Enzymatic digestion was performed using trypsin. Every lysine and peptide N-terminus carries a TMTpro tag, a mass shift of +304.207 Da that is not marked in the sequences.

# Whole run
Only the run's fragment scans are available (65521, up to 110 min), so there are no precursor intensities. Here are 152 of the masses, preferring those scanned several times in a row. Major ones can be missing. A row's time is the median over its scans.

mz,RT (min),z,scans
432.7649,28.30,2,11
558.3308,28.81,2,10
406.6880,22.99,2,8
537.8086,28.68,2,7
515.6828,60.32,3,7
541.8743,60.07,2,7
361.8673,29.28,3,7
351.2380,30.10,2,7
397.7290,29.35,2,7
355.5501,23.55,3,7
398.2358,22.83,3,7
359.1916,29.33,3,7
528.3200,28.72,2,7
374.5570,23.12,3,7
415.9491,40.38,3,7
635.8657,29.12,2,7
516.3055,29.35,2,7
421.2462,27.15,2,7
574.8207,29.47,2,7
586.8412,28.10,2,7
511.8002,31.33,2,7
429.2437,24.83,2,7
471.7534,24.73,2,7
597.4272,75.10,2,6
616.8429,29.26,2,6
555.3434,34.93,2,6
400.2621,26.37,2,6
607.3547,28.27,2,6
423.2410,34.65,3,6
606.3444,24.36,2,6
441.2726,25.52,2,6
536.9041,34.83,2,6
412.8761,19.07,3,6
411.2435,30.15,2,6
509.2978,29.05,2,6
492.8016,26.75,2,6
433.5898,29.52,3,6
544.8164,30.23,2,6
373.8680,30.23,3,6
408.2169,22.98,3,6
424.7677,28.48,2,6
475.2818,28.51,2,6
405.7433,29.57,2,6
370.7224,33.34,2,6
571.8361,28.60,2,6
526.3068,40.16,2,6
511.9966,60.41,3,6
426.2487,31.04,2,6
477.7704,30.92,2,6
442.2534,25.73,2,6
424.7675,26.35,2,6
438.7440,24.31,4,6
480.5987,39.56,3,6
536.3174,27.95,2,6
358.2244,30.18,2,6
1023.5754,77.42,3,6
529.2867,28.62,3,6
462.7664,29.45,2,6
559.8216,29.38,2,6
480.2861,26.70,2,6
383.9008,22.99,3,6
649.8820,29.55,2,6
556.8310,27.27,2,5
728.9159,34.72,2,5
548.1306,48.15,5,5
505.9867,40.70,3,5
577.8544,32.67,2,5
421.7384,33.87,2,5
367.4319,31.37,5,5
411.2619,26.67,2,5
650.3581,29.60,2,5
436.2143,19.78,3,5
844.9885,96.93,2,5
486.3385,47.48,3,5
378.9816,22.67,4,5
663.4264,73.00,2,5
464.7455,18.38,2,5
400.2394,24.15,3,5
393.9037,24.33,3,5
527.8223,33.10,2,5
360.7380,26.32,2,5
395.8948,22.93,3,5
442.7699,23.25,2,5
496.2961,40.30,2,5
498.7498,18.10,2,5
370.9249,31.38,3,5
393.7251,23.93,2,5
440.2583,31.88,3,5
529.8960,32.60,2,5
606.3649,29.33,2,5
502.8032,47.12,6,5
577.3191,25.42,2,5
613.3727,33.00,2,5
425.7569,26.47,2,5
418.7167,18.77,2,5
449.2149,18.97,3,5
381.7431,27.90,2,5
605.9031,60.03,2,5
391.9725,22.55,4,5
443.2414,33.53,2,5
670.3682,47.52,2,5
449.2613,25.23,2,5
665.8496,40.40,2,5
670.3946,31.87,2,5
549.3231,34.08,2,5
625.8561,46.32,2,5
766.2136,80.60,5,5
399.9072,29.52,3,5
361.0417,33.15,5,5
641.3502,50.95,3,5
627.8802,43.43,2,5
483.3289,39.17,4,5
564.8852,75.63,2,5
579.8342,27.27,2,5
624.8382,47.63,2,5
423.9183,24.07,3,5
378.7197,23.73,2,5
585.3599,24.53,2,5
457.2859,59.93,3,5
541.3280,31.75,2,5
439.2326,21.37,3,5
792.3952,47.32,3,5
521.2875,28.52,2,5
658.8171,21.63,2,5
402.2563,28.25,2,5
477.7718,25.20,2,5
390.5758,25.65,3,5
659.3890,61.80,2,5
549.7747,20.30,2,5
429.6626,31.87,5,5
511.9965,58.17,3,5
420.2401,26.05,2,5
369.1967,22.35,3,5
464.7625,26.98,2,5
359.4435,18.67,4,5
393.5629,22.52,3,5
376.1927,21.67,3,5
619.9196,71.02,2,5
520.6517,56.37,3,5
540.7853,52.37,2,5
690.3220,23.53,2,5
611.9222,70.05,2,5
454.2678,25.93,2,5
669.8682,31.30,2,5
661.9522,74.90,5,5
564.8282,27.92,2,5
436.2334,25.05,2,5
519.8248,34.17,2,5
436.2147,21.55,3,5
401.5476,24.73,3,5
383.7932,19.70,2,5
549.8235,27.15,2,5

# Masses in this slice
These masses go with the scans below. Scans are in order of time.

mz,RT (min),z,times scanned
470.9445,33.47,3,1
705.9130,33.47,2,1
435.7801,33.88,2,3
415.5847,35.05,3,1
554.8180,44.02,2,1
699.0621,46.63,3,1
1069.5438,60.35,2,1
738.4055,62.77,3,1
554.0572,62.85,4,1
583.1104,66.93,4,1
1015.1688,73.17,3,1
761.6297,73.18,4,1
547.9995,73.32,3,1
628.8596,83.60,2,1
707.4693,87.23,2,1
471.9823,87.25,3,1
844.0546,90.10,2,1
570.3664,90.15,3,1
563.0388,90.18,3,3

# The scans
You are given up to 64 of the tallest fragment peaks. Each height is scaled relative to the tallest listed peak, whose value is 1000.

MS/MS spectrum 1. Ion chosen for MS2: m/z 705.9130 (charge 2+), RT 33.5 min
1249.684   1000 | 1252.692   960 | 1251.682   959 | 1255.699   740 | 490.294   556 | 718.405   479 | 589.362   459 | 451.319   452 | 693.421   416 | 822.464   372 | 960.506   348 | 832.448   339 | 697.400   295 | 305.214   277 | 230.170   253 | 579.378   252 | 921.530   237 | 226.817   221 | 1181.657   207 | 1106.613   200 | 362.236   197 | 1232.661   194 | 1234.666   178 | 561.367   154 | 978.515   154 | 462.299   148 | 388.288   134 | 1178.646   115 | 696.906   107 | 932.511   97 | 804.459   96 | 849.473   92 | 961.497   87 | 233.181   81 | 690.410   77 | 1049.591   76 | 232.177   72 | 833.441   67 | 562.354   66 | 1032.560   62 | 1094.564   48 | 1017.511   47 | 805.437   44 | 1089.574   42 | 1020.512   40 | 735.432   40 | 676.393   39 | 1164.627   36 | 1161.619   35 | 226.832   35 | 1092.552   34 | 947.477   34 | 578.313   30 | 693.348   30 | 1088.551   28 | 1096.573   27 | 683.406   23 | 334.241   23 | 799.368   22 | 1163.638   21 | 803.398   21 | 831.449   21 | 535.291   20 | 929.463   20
Peak labels: [(451.319, "y1 +K"), (579.378, "y2 +Q"), (693.421, "y3 +N"), (822.464, "y4 +E"), (921.530, "y5 +V"), (1049.591, "y6 +Q"), (362.236, "b1 +G"), (490.294, "b2 +Q"), (589.362, "b3 +V"), (718.405, "b4 +E"), (832.448, "b5 +N"), (960.506, "b6 +Q"), (562.354, "y2-17"), (676.393, "y3-17"), (804.459, "y4-18"), (805.437, "y4-17"), (1032.560, "y6-17"), (334.241, "a1"), (462.299, "a2"), (561.367, "a3"), (690.410, "a4"), (932.511, "a6"), (696.906, "p-18(2+)"), (697.400, "p-17(2+)"), (305.214, "intact tag")]
Top hit: GQVENQK 99%

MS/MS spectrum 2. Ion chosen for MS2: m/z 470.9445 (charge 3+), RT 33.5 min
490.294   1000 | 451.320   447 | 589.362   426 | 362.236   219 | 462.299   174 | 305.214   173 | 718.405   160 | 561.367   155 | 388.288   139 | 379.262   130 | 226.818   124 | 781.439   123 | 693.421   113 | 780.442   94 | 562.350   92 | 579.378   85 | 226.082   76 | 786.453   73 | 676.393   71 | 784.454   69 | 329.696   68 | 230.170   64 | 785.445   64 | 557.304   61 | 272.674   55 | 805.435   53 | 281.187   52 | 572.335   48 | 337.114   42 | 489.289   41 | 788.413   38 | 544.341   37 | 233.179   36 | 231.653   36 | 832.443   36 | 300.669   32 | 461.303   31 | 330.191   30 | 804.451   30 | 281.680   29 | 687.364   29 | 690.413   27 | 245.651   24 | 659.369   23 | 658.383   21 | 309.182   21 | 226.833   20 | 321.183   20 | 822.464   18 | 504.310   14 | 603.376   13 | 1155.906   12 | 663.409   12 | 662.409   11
The same neutral mass as scan 1, at another charge and at about the same time. Recurring here: that scan's b2, b3, b4, b5, y1, y2, y3 and y4.
Peak labels: [(451.320, "y1 +K"), (579.378, "y2 +Q"), (693.421, "y3 +N"), (822.464, "y4 +E"), (362.236, "b1 +G"), (490.294, "b2 +Q"), (589.362, "b3 +V"), (718.405, "b4 +E"), (832.443, "b5 +N"), (562.350, "y2-17"), (281.680, "y2-17(2+)"), (676.393, "y3-17"), (804.451, "y4-18"), (805.435, "y4-17"), (572.335, "b3-17"), (462.299, "a2"), (561.367, "a3"), (690.413, "a4"), (305.214, "intact tag")]
Top hit: GQVENQK 99%

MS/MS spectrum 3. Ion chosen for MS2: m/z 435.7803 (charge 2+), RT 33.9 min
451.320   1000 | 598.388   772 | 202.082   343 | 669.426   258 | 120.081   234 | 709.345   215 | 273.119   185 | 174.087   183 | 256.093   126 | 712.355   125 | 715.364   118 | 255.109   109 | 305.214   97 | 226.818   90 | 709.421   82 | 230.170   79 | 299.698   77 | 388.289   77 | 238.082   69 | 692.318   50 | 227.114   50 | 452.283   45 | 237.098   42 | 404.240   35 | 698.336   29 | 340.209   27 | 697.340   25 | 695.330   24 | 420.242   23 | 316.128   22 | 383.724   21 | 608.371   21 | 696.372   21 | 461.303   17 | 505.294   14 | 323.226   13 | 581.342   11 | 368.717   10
Peak labels: nothing assigned
Top hit: unidentified

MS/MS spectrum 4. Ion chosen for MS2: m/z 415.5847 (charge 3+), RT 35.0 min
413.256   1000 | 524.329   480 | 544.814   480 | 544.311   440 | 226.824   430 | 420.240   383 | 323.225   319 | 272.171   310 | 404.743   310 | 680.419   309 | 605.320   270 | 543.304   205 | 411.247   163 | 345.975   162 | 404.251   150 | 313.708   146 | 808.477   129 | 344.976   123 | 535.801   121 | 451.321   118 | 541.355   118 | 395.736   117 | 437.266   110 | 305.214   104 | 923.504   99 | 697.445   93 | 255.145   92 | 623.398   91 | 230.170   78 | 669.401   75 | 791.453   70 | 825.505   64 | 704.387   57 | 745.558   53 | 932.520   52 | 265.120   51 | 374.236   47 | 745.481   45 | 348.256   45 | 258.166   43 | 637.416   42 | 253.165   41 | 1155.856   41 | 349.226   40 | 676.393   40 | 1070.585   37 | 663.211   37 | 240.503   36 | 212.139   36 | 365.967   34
Peak labels: [(272.171, "y2 +PR"), (541.355, "y4 +LR"), (697.445, "y6 +GV"), (349.226, "y6(2+)"), (825.505, "y7 +Q"), (413.256, "y7(2+)"), (420.240, "b1 +D"), (605.320, "b3 +QG"), (704.387, "b4 +V"), (255.145, "y2-17"), (411.247, "y3-17"), (524.329, "y4-17"), (623.398, "y5-17"), (680.419, "y6-17"), (808.477, "y7-17"), (404.743, "y7-17(2+)"), (676.393, "a4"), (305.214, "intact tag")]
Top hit: DQGVLRPR 99%

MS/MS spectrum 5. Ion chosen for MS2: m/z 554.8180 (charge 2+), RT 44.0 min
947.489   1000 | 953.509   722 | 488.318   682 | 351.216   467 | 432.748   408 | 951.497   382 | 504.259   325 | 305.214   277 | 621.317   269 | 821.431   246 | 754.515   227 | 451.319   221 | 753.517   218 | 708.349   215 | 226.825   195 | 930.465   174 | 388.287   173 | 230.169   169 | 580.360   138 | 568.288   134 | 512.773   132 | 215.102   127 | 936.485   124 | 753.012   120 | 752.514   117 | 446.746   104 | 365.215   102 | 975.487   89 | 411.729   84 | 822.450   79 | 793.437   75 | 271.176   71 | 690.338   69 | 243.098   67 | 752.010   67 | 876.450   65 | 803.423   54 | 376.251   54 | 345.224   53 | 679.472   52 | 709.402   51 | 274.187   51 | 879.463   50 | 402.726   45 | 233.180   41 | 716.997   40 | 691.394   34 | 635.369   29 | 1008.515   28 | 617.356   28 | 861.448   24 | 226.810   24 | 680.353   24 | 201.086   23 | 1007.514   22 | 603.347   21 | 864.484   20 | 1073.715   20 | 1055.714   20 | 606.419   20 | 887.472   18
Peak labels: [(488.318, "y4"), (603.347, "y5 +D"), (621.317, "b3 +SND"), (708.349, "b4 +S"), (821.431, "b5 +L"), (271.176, "y2-17"), (690.338, "b4-18"), (803.423, "b5-18"), (680.353, "a4"), (793.437, "a5"), (305.214, "intact tag")]
Top hit: SNDSLLR 70%

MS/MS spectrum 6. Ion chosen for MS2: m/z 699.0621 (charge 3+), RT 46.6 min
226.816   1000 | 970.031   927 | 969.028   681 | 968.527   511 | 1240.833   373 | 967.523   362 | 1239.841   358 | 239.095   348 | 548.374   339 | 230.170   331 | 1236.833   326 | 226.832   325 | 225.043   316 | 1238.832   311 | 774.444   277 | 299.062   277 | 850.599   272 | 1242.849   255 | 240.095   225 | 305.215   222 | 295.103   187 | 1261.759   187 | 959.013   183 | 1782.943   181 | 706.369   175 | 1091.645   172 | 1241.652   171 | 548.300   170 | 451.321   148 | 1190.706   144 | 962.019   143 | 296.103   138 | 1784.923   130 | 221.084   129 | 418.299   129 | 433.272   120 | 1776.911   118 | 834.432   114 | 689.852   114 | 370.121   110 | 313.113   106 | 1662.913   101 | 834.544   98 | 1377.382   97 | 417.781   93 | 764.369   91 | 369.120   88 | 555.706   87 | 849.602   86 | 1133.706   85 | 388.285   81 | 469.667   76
Peak labels: [(834.544, "y4"), (417.781, "y4(2+)"), (1091.645, "y6 +QE"), (1190.706, "y7 +V"), (1261.759, "y8 +A"), (774.444, "y11(2+) +SAQ"), (1662.913, "y12 +D"), (433.272, "b1 +Q"), (548.300, "b2 +D"), (706.369, "b4 +SA"), (834.432, "b5 +Q"), (305.215, "intact tag")]
Top hit: QDSAQAVQELNKR 90%

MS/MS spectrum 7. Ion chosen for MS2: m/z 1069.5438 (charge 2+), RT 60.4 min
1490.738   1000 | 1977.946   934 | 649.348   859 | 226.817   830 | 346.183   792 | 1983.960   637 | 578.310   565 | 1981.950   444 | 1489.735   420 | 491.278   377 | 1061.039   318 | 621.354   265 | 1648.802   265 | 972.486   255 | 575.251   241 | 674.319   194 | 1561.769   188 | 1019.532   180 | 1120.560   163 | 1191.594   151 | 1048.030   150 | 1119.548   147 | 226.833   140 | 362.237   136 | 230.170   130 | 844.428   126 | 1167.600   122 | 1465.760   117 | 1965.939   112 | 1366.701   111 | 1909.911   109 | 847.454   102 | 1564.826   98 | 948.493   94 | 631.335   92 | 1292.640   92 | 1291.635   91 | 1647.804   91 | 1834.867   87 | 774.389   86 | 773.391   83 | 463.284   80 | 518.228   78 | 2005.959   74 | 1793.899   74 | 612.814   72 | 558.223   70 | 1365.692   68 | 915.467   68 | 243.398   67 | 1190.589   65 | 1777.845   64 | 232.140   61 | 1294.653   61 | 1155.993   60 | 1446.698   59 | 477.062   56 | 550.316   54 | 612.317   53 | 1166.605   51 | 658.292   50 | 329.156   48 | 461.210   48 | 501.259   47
Peak labels: [(232.140, "y2 +GR"), (346.183, "y3 +N"), (461.210, "y4 +D"), (518.228, "y5 +G"), (575.251, "y6 +G"), (674.319, "y7 +V"), (773.391, "y8 +V"), (844.428, "y9 +A"), (915.467, "y10 +A"), (972.486, "y11 +G"), (1119.548, "y12 +F"), (1190.589, "y13 +A"), (1291.635, "y14 +T"), (1489.735, "y16 +PT"), (1647.804, "y18 +SA"), (362.237, "b1 +G"), (491.278, "b2 +E"), (578.310, "b3 +S"), (649.348, "b4 +A"), (847.454, "b6 +PT"), (948.493, "b7 +T"), (1019.532, "b8 +A"), (1166.605, "b9 +F"), (1294.653, "b11 +GA"), (1365.692, "b12 +A"), (329.156, "y3-17"), (558.223, "y6-17"), (631.335, "b4-18"), (463.284, "a2"), (550.316, "a3"), (621.354, "a4"), (1061.039, "p-17(2+)"), (1120.560, "y12 iso1"), (1292.640, "y14 iso1"), (1366.701, "b12 iso1")]
Top hit: GESAPTTAFGAAVVGGDNGR 99%

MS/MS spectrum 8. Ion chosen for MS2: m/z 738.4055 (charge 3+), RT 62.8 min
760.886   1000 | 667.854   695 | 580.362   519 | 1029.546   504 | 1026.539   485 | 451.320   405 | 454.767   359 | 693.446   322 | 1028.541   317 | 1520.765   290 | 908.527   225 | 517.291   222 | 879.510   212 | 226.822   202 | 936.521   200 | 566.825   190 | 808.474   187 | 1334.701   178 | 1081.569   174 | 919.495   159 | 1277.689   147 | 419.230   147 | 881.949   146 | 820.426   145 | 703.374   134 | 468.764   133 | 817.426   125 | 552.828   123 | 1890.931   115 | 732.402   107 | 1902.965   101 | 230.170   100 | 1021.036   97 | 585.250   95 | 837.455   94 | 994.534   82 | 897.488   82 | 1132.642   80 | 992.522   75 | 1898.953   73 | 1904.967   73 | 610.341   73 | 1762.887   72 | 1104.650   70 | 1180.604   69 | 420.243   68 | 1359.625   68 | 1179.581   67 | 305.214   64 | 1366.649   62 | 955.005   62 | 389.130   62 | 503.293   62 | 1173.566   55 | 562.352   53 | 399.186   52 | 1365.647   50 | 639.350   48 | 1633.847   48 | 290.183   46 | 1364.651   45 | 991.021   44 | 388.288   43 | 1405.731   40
Peak labels: [(451.320, "y1 +K"), (580.362, "y2 +E"), (693.446, "y3 +I"), (808.474, "y4 +D"), (879.510, "y5 +A"), (994.534, "y6 +D"), (1081.569, "y7 +S"), (1277.689, "y9 +PV"), (639.350, "y9(2+)"), (897.488, "y13(2+)"), (420.243, "b1 +D"), (837.455, "b4 +RFN"), (419.230, "b4(2+)"), (936.521, "b5 +V"), (468.764, "b5(2+)"), (517.291, "b6(2+) +P"), (1132.642, "b7 +V"), (566.825, "b7(2+)"), (610.341, "b8(2+) +S"), (1334.701, "b9 +D"), (667.854, "b9(2+)"), (1405.731, "b10 +A"), (703.374, "b10(2+)"), (1520.765, "b11 +D"), (760.886, "b11(2+)"), (1633.847, "b12 +I"), (817.426, "b12(2+)"), (1762.887, "b13 +E"), (881.949, "b13(2+)"), (562.352, "y2-18"), (820.426, "b4-17"), (919.495, "b5-17"), (908.527, "a5"), (1104.650, "a7"), (732.402, "p-18(3+)"), (389.130, "internal SDAD"), (399.186, "internal PVSD"), (585.250, "internal PVSDAD"), (305.214, "intact tag")]
Top hit: DRFNVPVSDADIEK 99%

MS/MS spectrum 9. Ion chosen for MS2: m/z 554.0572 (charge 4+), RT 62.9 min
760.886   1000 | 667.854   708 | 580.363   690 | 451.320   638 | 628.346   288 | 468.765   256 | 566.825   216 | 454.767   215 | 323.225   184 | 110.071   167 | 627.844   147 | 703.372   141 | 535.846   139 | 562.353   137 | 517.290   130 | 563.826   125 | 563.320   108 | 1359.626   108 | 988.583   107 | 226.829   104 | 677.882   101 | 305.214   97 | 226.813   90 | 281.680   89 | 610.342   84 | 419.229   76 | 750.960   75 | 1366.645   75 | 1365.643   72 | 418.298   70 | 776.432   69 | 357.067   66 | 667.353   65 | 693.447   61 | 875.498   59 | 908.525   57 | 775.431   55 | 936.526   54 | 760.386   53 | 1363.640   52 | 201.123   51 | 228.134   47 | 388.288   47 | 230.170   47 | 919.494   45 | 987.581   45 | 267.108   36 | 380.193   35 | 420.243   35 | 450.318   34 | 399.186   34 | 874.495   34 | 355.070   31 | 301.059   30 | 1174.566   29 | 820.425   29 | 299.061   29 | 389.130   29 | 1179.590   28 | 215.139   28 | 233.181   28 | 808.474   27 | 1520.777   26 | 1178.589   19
Same neutral mass as scan 8, at another charge and at about the same time. Shared peaks include scan 8's b9(2+), b10(2+), b11, b11(2+), y1, y2, y3 and y4.
Peak labels: [(451.320, "y1 +K"), (580.363, "y2 +E"), (693.447, "y3 +I"), (808.474, "y4 +D"), (420.243, "b1 +D"), (419.229, "b4(2+) +RFN"), (936.526, "b5 +V"), (468.765, "b5(2+)"), (517.290, "b6(2+) +P"), (566.825, "b7(2+) +V"), (610.342, "b8(2+) +S"), (667.854, "b9(2+) +D"), (703.372, "b10(2+) +A"), (1520.777, "b11 +D"), (760.886, "b11(2+)"), (562.353, "y2-18"), (281.680, "y2-18(2+)"), (820.425, "b4-17"), (919.494, "b5-17"), (908.525, "a5"), (389.130, "internal SDAD"), (399.186, "internal PVSD"), (305.214, "intact tag")]
Top hit: DRFNVPVSDADIEK 99%

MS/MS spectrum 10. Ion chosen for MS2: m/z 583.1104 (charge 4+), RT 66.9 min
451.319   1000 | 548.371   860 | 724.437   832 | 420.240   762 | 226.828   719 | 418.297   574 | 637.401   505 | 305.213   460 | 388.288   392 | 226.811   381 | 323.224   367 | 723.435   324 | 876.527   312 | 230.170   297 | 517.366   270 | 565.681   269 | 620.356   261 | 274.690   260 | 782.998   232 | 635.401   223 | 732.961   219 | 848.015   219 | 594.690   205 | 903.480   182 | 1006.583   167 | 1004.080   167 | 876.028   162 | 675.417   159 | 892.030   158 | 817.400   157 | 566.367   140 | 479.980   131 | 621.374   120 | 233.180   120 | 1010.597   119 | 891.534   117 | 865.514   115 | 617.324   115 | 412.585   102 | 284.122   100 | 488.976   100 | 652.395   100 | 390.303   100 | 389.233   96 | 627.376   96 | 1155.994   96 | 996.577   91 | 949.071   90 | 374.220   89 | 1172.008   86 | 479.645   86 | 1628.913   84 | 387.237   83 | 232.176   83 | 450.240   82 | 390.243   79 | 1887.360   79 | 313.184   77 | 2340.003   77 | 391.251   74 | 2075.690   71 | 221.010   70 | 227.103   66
Peak labels: [(451.319, "y1 +K"), (548.371, "y2 +P"), (274.690, "y2(2+)"), (635.401, "y3 +S"), (865.514, "y5 +VM"), (637.401, "y11(3+)"), (420.240, "b1 +D"), (732.961, "b7(2+)"), (488.976, "b7(3+)"), (848.015, "b9(2+) +VM"), (565.681, "b9(3+)"), (891.534, "b10(2+) +S"), (594.690, "b10(3+)"), (305.213, "intact tag"), (892.030, "b10(2+) iso1")]
Top hit: DFRKPLVVMSPK 55%

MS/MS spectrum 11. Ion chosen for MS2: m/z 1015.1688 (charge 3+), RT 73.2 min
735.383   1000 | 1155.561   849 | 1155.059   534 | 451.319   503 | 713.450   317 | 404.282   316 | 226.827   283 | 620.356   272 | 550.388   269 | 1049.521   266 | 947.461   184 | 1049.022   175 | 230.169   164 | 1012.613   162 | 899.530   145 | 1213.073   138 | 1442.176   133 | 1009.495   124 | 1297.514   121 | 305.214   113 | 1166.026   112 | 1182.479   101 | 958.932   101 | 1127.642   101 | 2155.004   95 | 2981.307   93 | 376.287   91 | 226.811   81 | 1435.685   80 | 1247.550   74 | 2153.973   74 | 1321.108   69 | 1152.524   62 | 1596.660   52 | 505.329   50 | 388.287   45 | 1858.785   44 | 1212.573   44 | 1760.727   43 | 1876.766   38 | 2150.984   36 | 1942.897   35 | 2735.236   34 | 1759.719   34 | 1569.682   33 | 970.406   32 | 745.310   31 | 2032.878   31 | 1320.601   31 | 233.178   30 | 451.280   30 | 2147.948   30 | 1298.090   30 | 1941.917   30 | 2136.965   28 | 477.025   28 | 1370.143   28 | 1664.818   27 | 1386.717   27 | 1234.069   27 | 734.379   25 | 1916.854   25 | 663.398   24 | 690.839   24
Peak labels: [(451.319, "y1 +K"), (550.388, "y2 +V"), (713.450, "y3 +Y"), (899.530, "y4 +W"), (1012.613, "y5 +L"), (1127.642, "y6 +D"), (1386.717, "y9 +GSD"), (1049.022, "y15(2+)"), (1155.059, "y17(2+) +PD"), (1212.573, "y18(2+) +D"), (1320.601, "y20(2+) +TD"), (404.282, "b1 +V"), (505.329, "b2 +T"), (620.356, "b3 +D"), (735.383, "b4 +D"), (947.461, "b6 +PD"), (690.839, "b9(2+) +YNR"), (1916.854, "b15"), (958.932, "b15(2+)"), (1166.026, "b18(2+) +DLW"), (1247.550, "b19(2+) +Y"), (376.287, "a1"), (1009.495, "p-17(3+)"), (305.214, "intact tag"), (1049.521, "y15(2+) iso1"), (1155.561, "y17(2+) iso1"), (1321.108, "y20(2+) iso1")]
Top hit: VTDDPDYNRGGYGSDDLWYVK 99%

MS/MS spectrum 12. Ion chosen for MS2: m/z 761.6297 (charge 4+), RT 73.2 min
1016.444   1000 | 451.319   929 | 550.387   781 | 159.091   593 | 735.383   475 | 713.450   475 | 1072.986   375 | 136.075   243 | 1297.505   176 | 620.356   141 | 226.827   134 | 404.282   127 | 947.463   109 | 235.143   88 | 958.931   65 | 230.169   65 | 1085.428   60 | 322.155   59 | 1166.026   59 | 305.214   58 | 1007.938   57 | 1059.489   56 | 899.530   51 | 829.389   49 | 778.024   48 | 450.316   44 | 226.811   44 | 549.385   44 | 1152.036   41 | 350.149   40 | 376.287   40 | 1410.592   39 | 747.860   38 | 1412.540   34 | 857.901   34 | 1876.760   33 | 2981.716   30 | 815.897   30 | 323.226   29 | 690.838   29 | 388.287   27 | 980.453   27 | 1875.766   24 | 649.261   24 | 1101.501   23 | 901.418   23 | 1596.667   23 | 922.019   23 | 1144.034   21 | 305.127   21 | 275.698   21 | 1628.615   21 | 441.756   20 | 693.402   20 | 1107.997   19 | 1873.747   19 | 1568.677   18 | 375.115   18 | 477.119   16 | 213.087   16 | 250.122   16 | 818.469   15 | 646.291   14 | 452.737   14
Same neutral mass as scan 11, in a different charge state and at about the same time. Shared peaks include scan 11's b6, b9(2+), b15(2+), b18(2+), y1, y2, y3 and y4.
Peak labels: [(451.319, "y1 +K"), (550.387, "y2 +V"), (275.698, "y2(2+)"), (713.450, "y3 +Y"), (899.530, "y4 +W"), (404.282, "b1 +V"), (620.356, "b3 +TD"), (735.383, "b4 +D"), (947.463, "b6 +PD"), (690.838, "b9(2+) +YNR"), (747.860, "b11(2+) +GG"), (829.389, "b12(2+) +Y"), (857.901, "b13(2+) +G"), (901.418, "b14(2+) +S"), (958.931, "b15(2+) +D"), (1016.444, "b16(2+) +D"), (1072.986, "b17(2+) +L"), (1166.026, "b18(2+) +W"), (441.756, "y4-17(2+)"), (1007.938, "b16-17(2+)"), (376.287, "a1"), (213.087, "internal DP"), (322.155, "internal WY-28"), (350.149, "internal WY"), (375.115, "internal GSDD"), (646.291, "internal PDYNR"), (136.075, "Y immonium"), (159.091, "W immonium"), (305.214, "intact tag")]
Top hit: VTDDPDYNRGGYGSDDLWYVK 99%

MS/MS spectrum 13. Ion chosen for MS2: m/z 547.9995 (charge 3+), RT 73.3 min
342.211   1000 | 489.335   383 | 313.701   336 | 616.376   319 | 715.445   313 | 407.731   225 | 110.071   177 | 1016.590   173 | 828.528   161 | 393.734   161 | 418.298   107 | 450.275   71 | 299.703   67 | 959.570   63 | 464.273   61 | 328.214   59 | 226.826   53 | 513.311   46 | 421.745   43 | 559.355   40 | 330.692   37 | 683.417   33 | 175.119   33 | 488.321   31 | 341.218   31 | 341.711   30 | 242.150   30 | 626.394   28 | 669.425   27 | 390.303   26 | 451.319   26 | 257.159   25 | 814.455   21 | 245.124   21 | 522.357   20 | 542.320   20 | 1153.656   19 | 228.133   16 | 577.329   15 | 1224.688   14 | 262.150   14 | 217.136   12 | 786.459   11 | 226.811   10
Peak labels: [(175.119, "y1 +R"), (262.150, "y2 +S"), (488.321, "y4 +LI"), (559.355, "y5 +A"), (616.376, "y6 +G"), (715.445, "y7 +V"), (828.528, "y8 +I"), (959.570, "y9 +M"), (1016.590, "y10 +G"), (1153.656, "y11 +H"), (577.329, "y11(2+)"), (1224.688, "y12 +A"), (418.298, "b1 +I"), (489.335, "b2 +A"), (626.394, "b3 +H"), (313.701, "b3(2+)"), (683.417, "b4 +G"), (342.211, "b4(2+)"), (814.455, "b5 +M"), (407.731, "b5(2+)"), (464.273, "b6(2+) +I"), (542.320, "b8(2+) +VG"), (245.124, "y2-17"), (390.303, "a1"), (786.459, "a5"), (228.133, "internal VGA"), (242.150, "internal GAL"), (341.218, "internal IVGA"), (110.071, "H immonium")]
Top hit: IAHGMIVGALISR 99%

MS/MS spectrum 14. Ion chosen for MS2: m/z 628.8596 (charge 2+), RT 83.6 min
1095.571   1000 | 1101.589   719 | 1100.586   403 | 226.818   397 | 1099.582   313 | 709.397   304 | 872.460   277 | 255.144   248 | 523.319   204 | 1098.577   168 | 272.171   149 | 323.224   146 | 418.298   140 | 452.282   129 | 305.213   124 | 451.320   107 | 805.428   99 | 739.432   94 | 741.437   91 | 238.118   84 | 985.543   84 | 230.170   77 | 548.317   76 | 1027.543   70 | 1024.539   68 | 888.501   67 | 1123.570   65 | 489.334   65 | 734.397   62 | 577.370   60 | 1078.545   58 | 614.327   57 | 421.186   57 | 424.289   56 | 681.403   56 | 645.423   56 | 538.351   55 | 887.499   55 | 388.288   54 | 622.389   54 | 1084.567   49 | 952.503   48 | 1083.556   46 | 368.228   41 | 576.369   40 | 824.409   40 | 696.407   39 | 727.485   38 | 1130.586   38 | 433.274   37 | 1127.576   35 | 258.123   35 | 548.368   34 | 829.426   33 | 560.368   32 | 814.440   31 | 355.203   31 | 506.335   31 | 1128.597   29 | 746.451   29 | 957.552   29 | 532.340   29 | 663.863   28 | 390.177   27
Peak labels: [(272.171, "y2 +PR"), (548.317, "y4 +YL"), (734.397, "y5 +W"), (805.428, "y6 +A"), (452.282, "b1 +F"), (523.319, "b2 +A"), (709.397, "b3 +W"), (872.460, "b4 +Y"), (985.543, "b5 +L"), (255.144, "y2-17"), (368.228, "y3-17"), (424.289, "a1"), (681.403, "a3"), (957.552, "a5"), (421.186, "internal AWY"), (305.213, "intact tag")]
Top hit: FAWYLPR 99%

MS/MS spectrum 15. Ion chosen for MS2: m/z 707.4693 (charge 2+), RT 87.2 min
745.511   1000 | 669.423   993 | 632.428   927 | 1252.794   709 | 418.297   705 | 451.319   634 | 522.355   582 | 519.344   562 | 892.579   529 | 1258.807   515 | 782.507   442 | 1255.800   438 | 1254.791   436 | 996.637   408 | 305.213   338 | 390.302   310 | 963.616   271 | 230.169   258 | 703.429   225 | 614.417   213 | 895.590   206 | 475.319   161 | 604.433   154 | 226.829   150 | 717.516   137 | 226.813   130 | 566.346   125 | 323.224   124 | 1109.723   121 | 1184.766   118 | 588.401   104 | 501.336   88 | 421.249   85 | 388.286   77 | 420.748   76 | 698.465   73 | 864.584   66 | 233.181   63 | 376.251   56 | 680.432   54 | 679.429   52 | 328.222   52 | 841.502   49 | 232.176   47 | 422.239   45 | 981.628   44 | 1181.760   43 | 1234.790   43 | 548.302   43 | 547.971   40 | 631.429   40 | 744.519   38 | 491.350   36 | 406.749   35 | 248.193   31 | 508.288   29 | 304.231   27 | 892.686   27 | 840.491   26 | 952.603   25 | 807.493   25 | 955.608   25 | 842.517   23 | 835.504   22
Peak labels: [(451.319, "y1 +K"), (522.355, "y2 +A"), (669.423, "y3 +F"), (782.507, "y4 +I"), (895.590, "y5 +L"), (996.637, "y6 +T"), (418.297, "b1 +L"), (519.344, "b2 +T"), (632.428, "b3 +L"), (745.511, "b4 +I"), (892.579, "b5 +F"), (963.616, "b6 +A"), (501.336, "b2-18"), (614.417, "b3-18"), (390.302, "a1"), (491.350, "a2"), (604.433, "a3"), (717.516, "a4"), (864.584, "a5"), (698.465, "p-18(2+)"), (328.222, "internal TLI"), (305.213, "intact tag")]
Top hit: LTLIFAK 99%

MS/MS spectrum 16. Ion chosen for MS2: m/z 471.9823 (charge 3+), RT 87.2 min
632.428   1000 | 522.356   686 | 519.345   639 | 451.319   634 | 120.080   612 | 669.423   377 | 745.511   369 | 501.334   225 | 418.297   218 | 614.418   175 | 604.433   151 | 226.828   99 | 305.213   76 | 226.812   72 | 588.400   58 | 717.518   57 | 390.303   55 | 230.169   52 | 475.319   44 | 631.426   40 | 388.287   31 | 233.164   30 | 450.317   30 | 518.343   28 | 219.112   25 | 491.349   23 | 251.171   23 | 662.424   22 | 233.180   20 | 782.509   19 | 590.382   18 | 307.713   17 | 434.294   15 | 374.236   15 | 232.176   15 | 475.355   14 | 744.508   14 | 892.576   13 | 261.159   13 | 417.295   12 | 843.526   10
Same neutral mass as scan 15, at another charge and at about the same time. The peaks in common include scan 15's b2, b3, b4, b5, y1, y2, y3 and y4.
Peak labels: [(451.319, "y1 +K"), (522.356, "y2 +A"), (669.423, "y3 +F"), (782.509, "y4 +I"), (418.297, "b1 +L"), (519.345, "b2 +T"), (632.428, "b3 +L"), (745.511, "b4 +I"), (892.576, "b5 +F"), (434.294, "y1-17"), (501.334, "b2-18"), (614.418, "b3-18"), (390.303, "a1"), (491.349, "a2"), (604.433, "a3"), (717.518, "a4"), (219.112, "internal FA"), (233.164, "internal IF-28"), (261.159, "internal IF"), (120.080, "F immonium"), (305.213, "intact tag")]
Top hit: LTLIFAK 99%

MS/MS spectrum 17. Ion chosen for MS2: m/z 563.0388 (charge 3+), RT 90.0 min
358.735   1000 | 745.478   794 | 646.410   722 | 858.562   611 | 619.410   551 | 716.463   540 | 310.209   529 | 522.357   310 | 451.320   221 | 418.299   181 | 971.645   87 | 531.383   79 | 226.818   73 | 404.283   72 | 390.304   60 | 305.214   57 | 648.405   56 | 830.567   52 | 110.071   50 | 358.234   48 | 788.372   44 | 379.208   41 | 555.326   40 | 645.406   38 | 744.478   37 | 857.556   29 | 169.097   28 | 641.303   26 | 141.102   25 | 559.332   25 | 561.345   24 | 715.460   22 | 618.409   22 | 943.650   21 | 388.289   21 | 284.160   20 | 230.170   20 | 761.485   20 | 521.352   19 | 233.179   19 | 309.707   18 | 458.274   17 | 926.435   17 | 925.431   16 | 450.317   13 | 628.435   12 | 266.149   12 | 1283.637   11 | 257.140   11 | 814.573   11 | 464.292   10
Peak labels: [(451.320, "y1 +K"), (522.357, "y2 +A"), (619.410, "y3 +P"), (310.209, "y3(2+)"), (716.463, "y4 +P"), (358.735, "y4(2+)"), (521.352, "y7(2+) +VLI"), (418.299, "b1 +I"), (531.383, "b2 +L"), (646.410, "b3 +D"), (745.478, "b4 +V"), (858.562, "b5 +L"), (971.645, "b6 +I"), (390.304, "a1"), (618.409, "a3"), (830.567, "a5"), (943.650, "a6"), (141.102, "internal PA-28"), (169.097, "internal PA"), (266.149, "internal PPA"), (305.214, "intact tag")]
Top hit: ILDVLIPPAK 99%

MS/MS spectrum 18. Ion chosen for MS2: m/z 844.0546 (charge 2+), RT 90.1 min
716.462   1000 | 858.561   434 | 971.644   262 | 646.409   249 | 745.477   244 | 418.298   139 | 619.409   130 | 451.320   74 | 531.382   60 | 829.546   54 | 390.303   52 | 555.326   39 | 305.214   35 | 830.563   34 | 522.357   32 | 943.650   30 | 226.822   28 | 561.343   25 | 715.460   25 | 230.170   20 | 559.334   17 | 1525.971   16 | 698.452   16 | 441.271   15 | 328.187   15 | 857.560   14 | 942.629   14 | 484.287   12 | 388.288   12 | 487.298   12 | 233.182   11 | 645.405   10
Same neutral mass as scan 17, at another charge and at about the same time. Recurring here: scan 17's b3, b4, b5, b6, y1, y2, y3 and y4.
Peak labels: [(451.320, "y1 +K"), (522.357, "y2 +A"), (619.409, "y3 +P"), (716.462, "y4 +P"), (829.546, "y5 +I"), (942.629, "y6 +L"), (418.298, "b1 +I"), (531.382, "b2 +L"), (646.409, "b3 +D"), (745.477, "b4 +V"), (858.561, "b5 +L"), (971.644, "b6 +I"), (698.452, "y4-18"), (390.303, "a1"), (830.563, "a5"), (943.650, "a6"), (328.187, "internal LDV"), (441.271, "internal LDVL"), (305.214, "intact tag")]
Top hit: ILDVLIPPAK 99%

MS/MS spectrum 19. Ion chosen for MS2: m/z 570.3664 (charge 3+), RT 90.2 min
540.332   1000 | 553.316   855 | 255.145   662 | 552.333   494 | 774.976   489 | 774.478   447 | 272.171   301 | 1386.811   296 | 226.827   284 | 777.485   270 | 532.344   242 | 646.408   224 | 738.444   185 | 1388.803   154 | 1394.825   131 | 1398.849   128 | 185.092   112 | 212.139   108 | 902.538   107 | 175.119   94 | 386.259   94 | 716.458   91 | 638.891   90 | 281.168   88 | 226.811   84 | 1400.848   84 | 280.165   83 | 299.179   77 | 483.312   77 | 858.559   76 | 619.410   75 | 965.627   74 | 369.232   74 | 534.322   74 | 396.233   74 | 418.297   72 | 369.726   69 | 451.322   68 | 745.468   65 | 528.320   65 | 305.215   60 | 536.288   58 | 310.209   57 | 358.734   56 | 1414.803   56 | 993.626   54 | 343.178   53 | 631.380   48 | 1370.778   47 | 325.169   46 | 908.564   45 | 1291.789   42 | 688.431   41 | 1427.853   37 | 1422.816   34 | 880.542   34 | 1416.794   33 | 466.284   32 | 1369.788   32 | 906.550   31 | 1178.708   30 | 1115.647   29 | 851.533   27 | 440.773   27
Peak labels: nothing assigned
Top hit: no reliable match

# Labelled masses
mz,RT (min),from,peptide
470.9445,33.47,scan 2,GQVENQK
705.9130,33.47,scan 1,GQVENQK
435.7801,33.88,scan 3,no label
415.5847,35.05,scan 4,DQGVLRPR
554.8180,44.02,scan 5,SNDSLLR (uncertain)
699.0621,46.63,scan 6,QDSAQAVQELNKR
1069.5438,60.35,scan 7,GESAPTTAFGAAVVGGDNGR
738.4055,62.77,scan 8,DRFNVPVSDADIEK
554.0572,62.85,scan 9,DRFNVPVSDADIEK
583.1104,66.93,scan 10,DFRKPLVVMSPK (uncertain)
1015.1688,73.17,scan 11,VTDDPDYNRGGYGSDDLWYVK
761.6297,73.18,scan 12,VTDDPDYNRGGYGSDDLWYVK
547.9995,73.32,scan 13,IAHGMIVGALISR
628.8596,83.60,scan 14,FAWYLPR
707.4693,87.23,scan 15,LTLIFAK
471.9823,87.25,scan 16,LTLIFAK
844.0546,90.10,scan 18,ILDVLIPPAK
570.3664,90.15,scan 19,no label
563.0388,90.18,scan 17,ILDVLIPPAK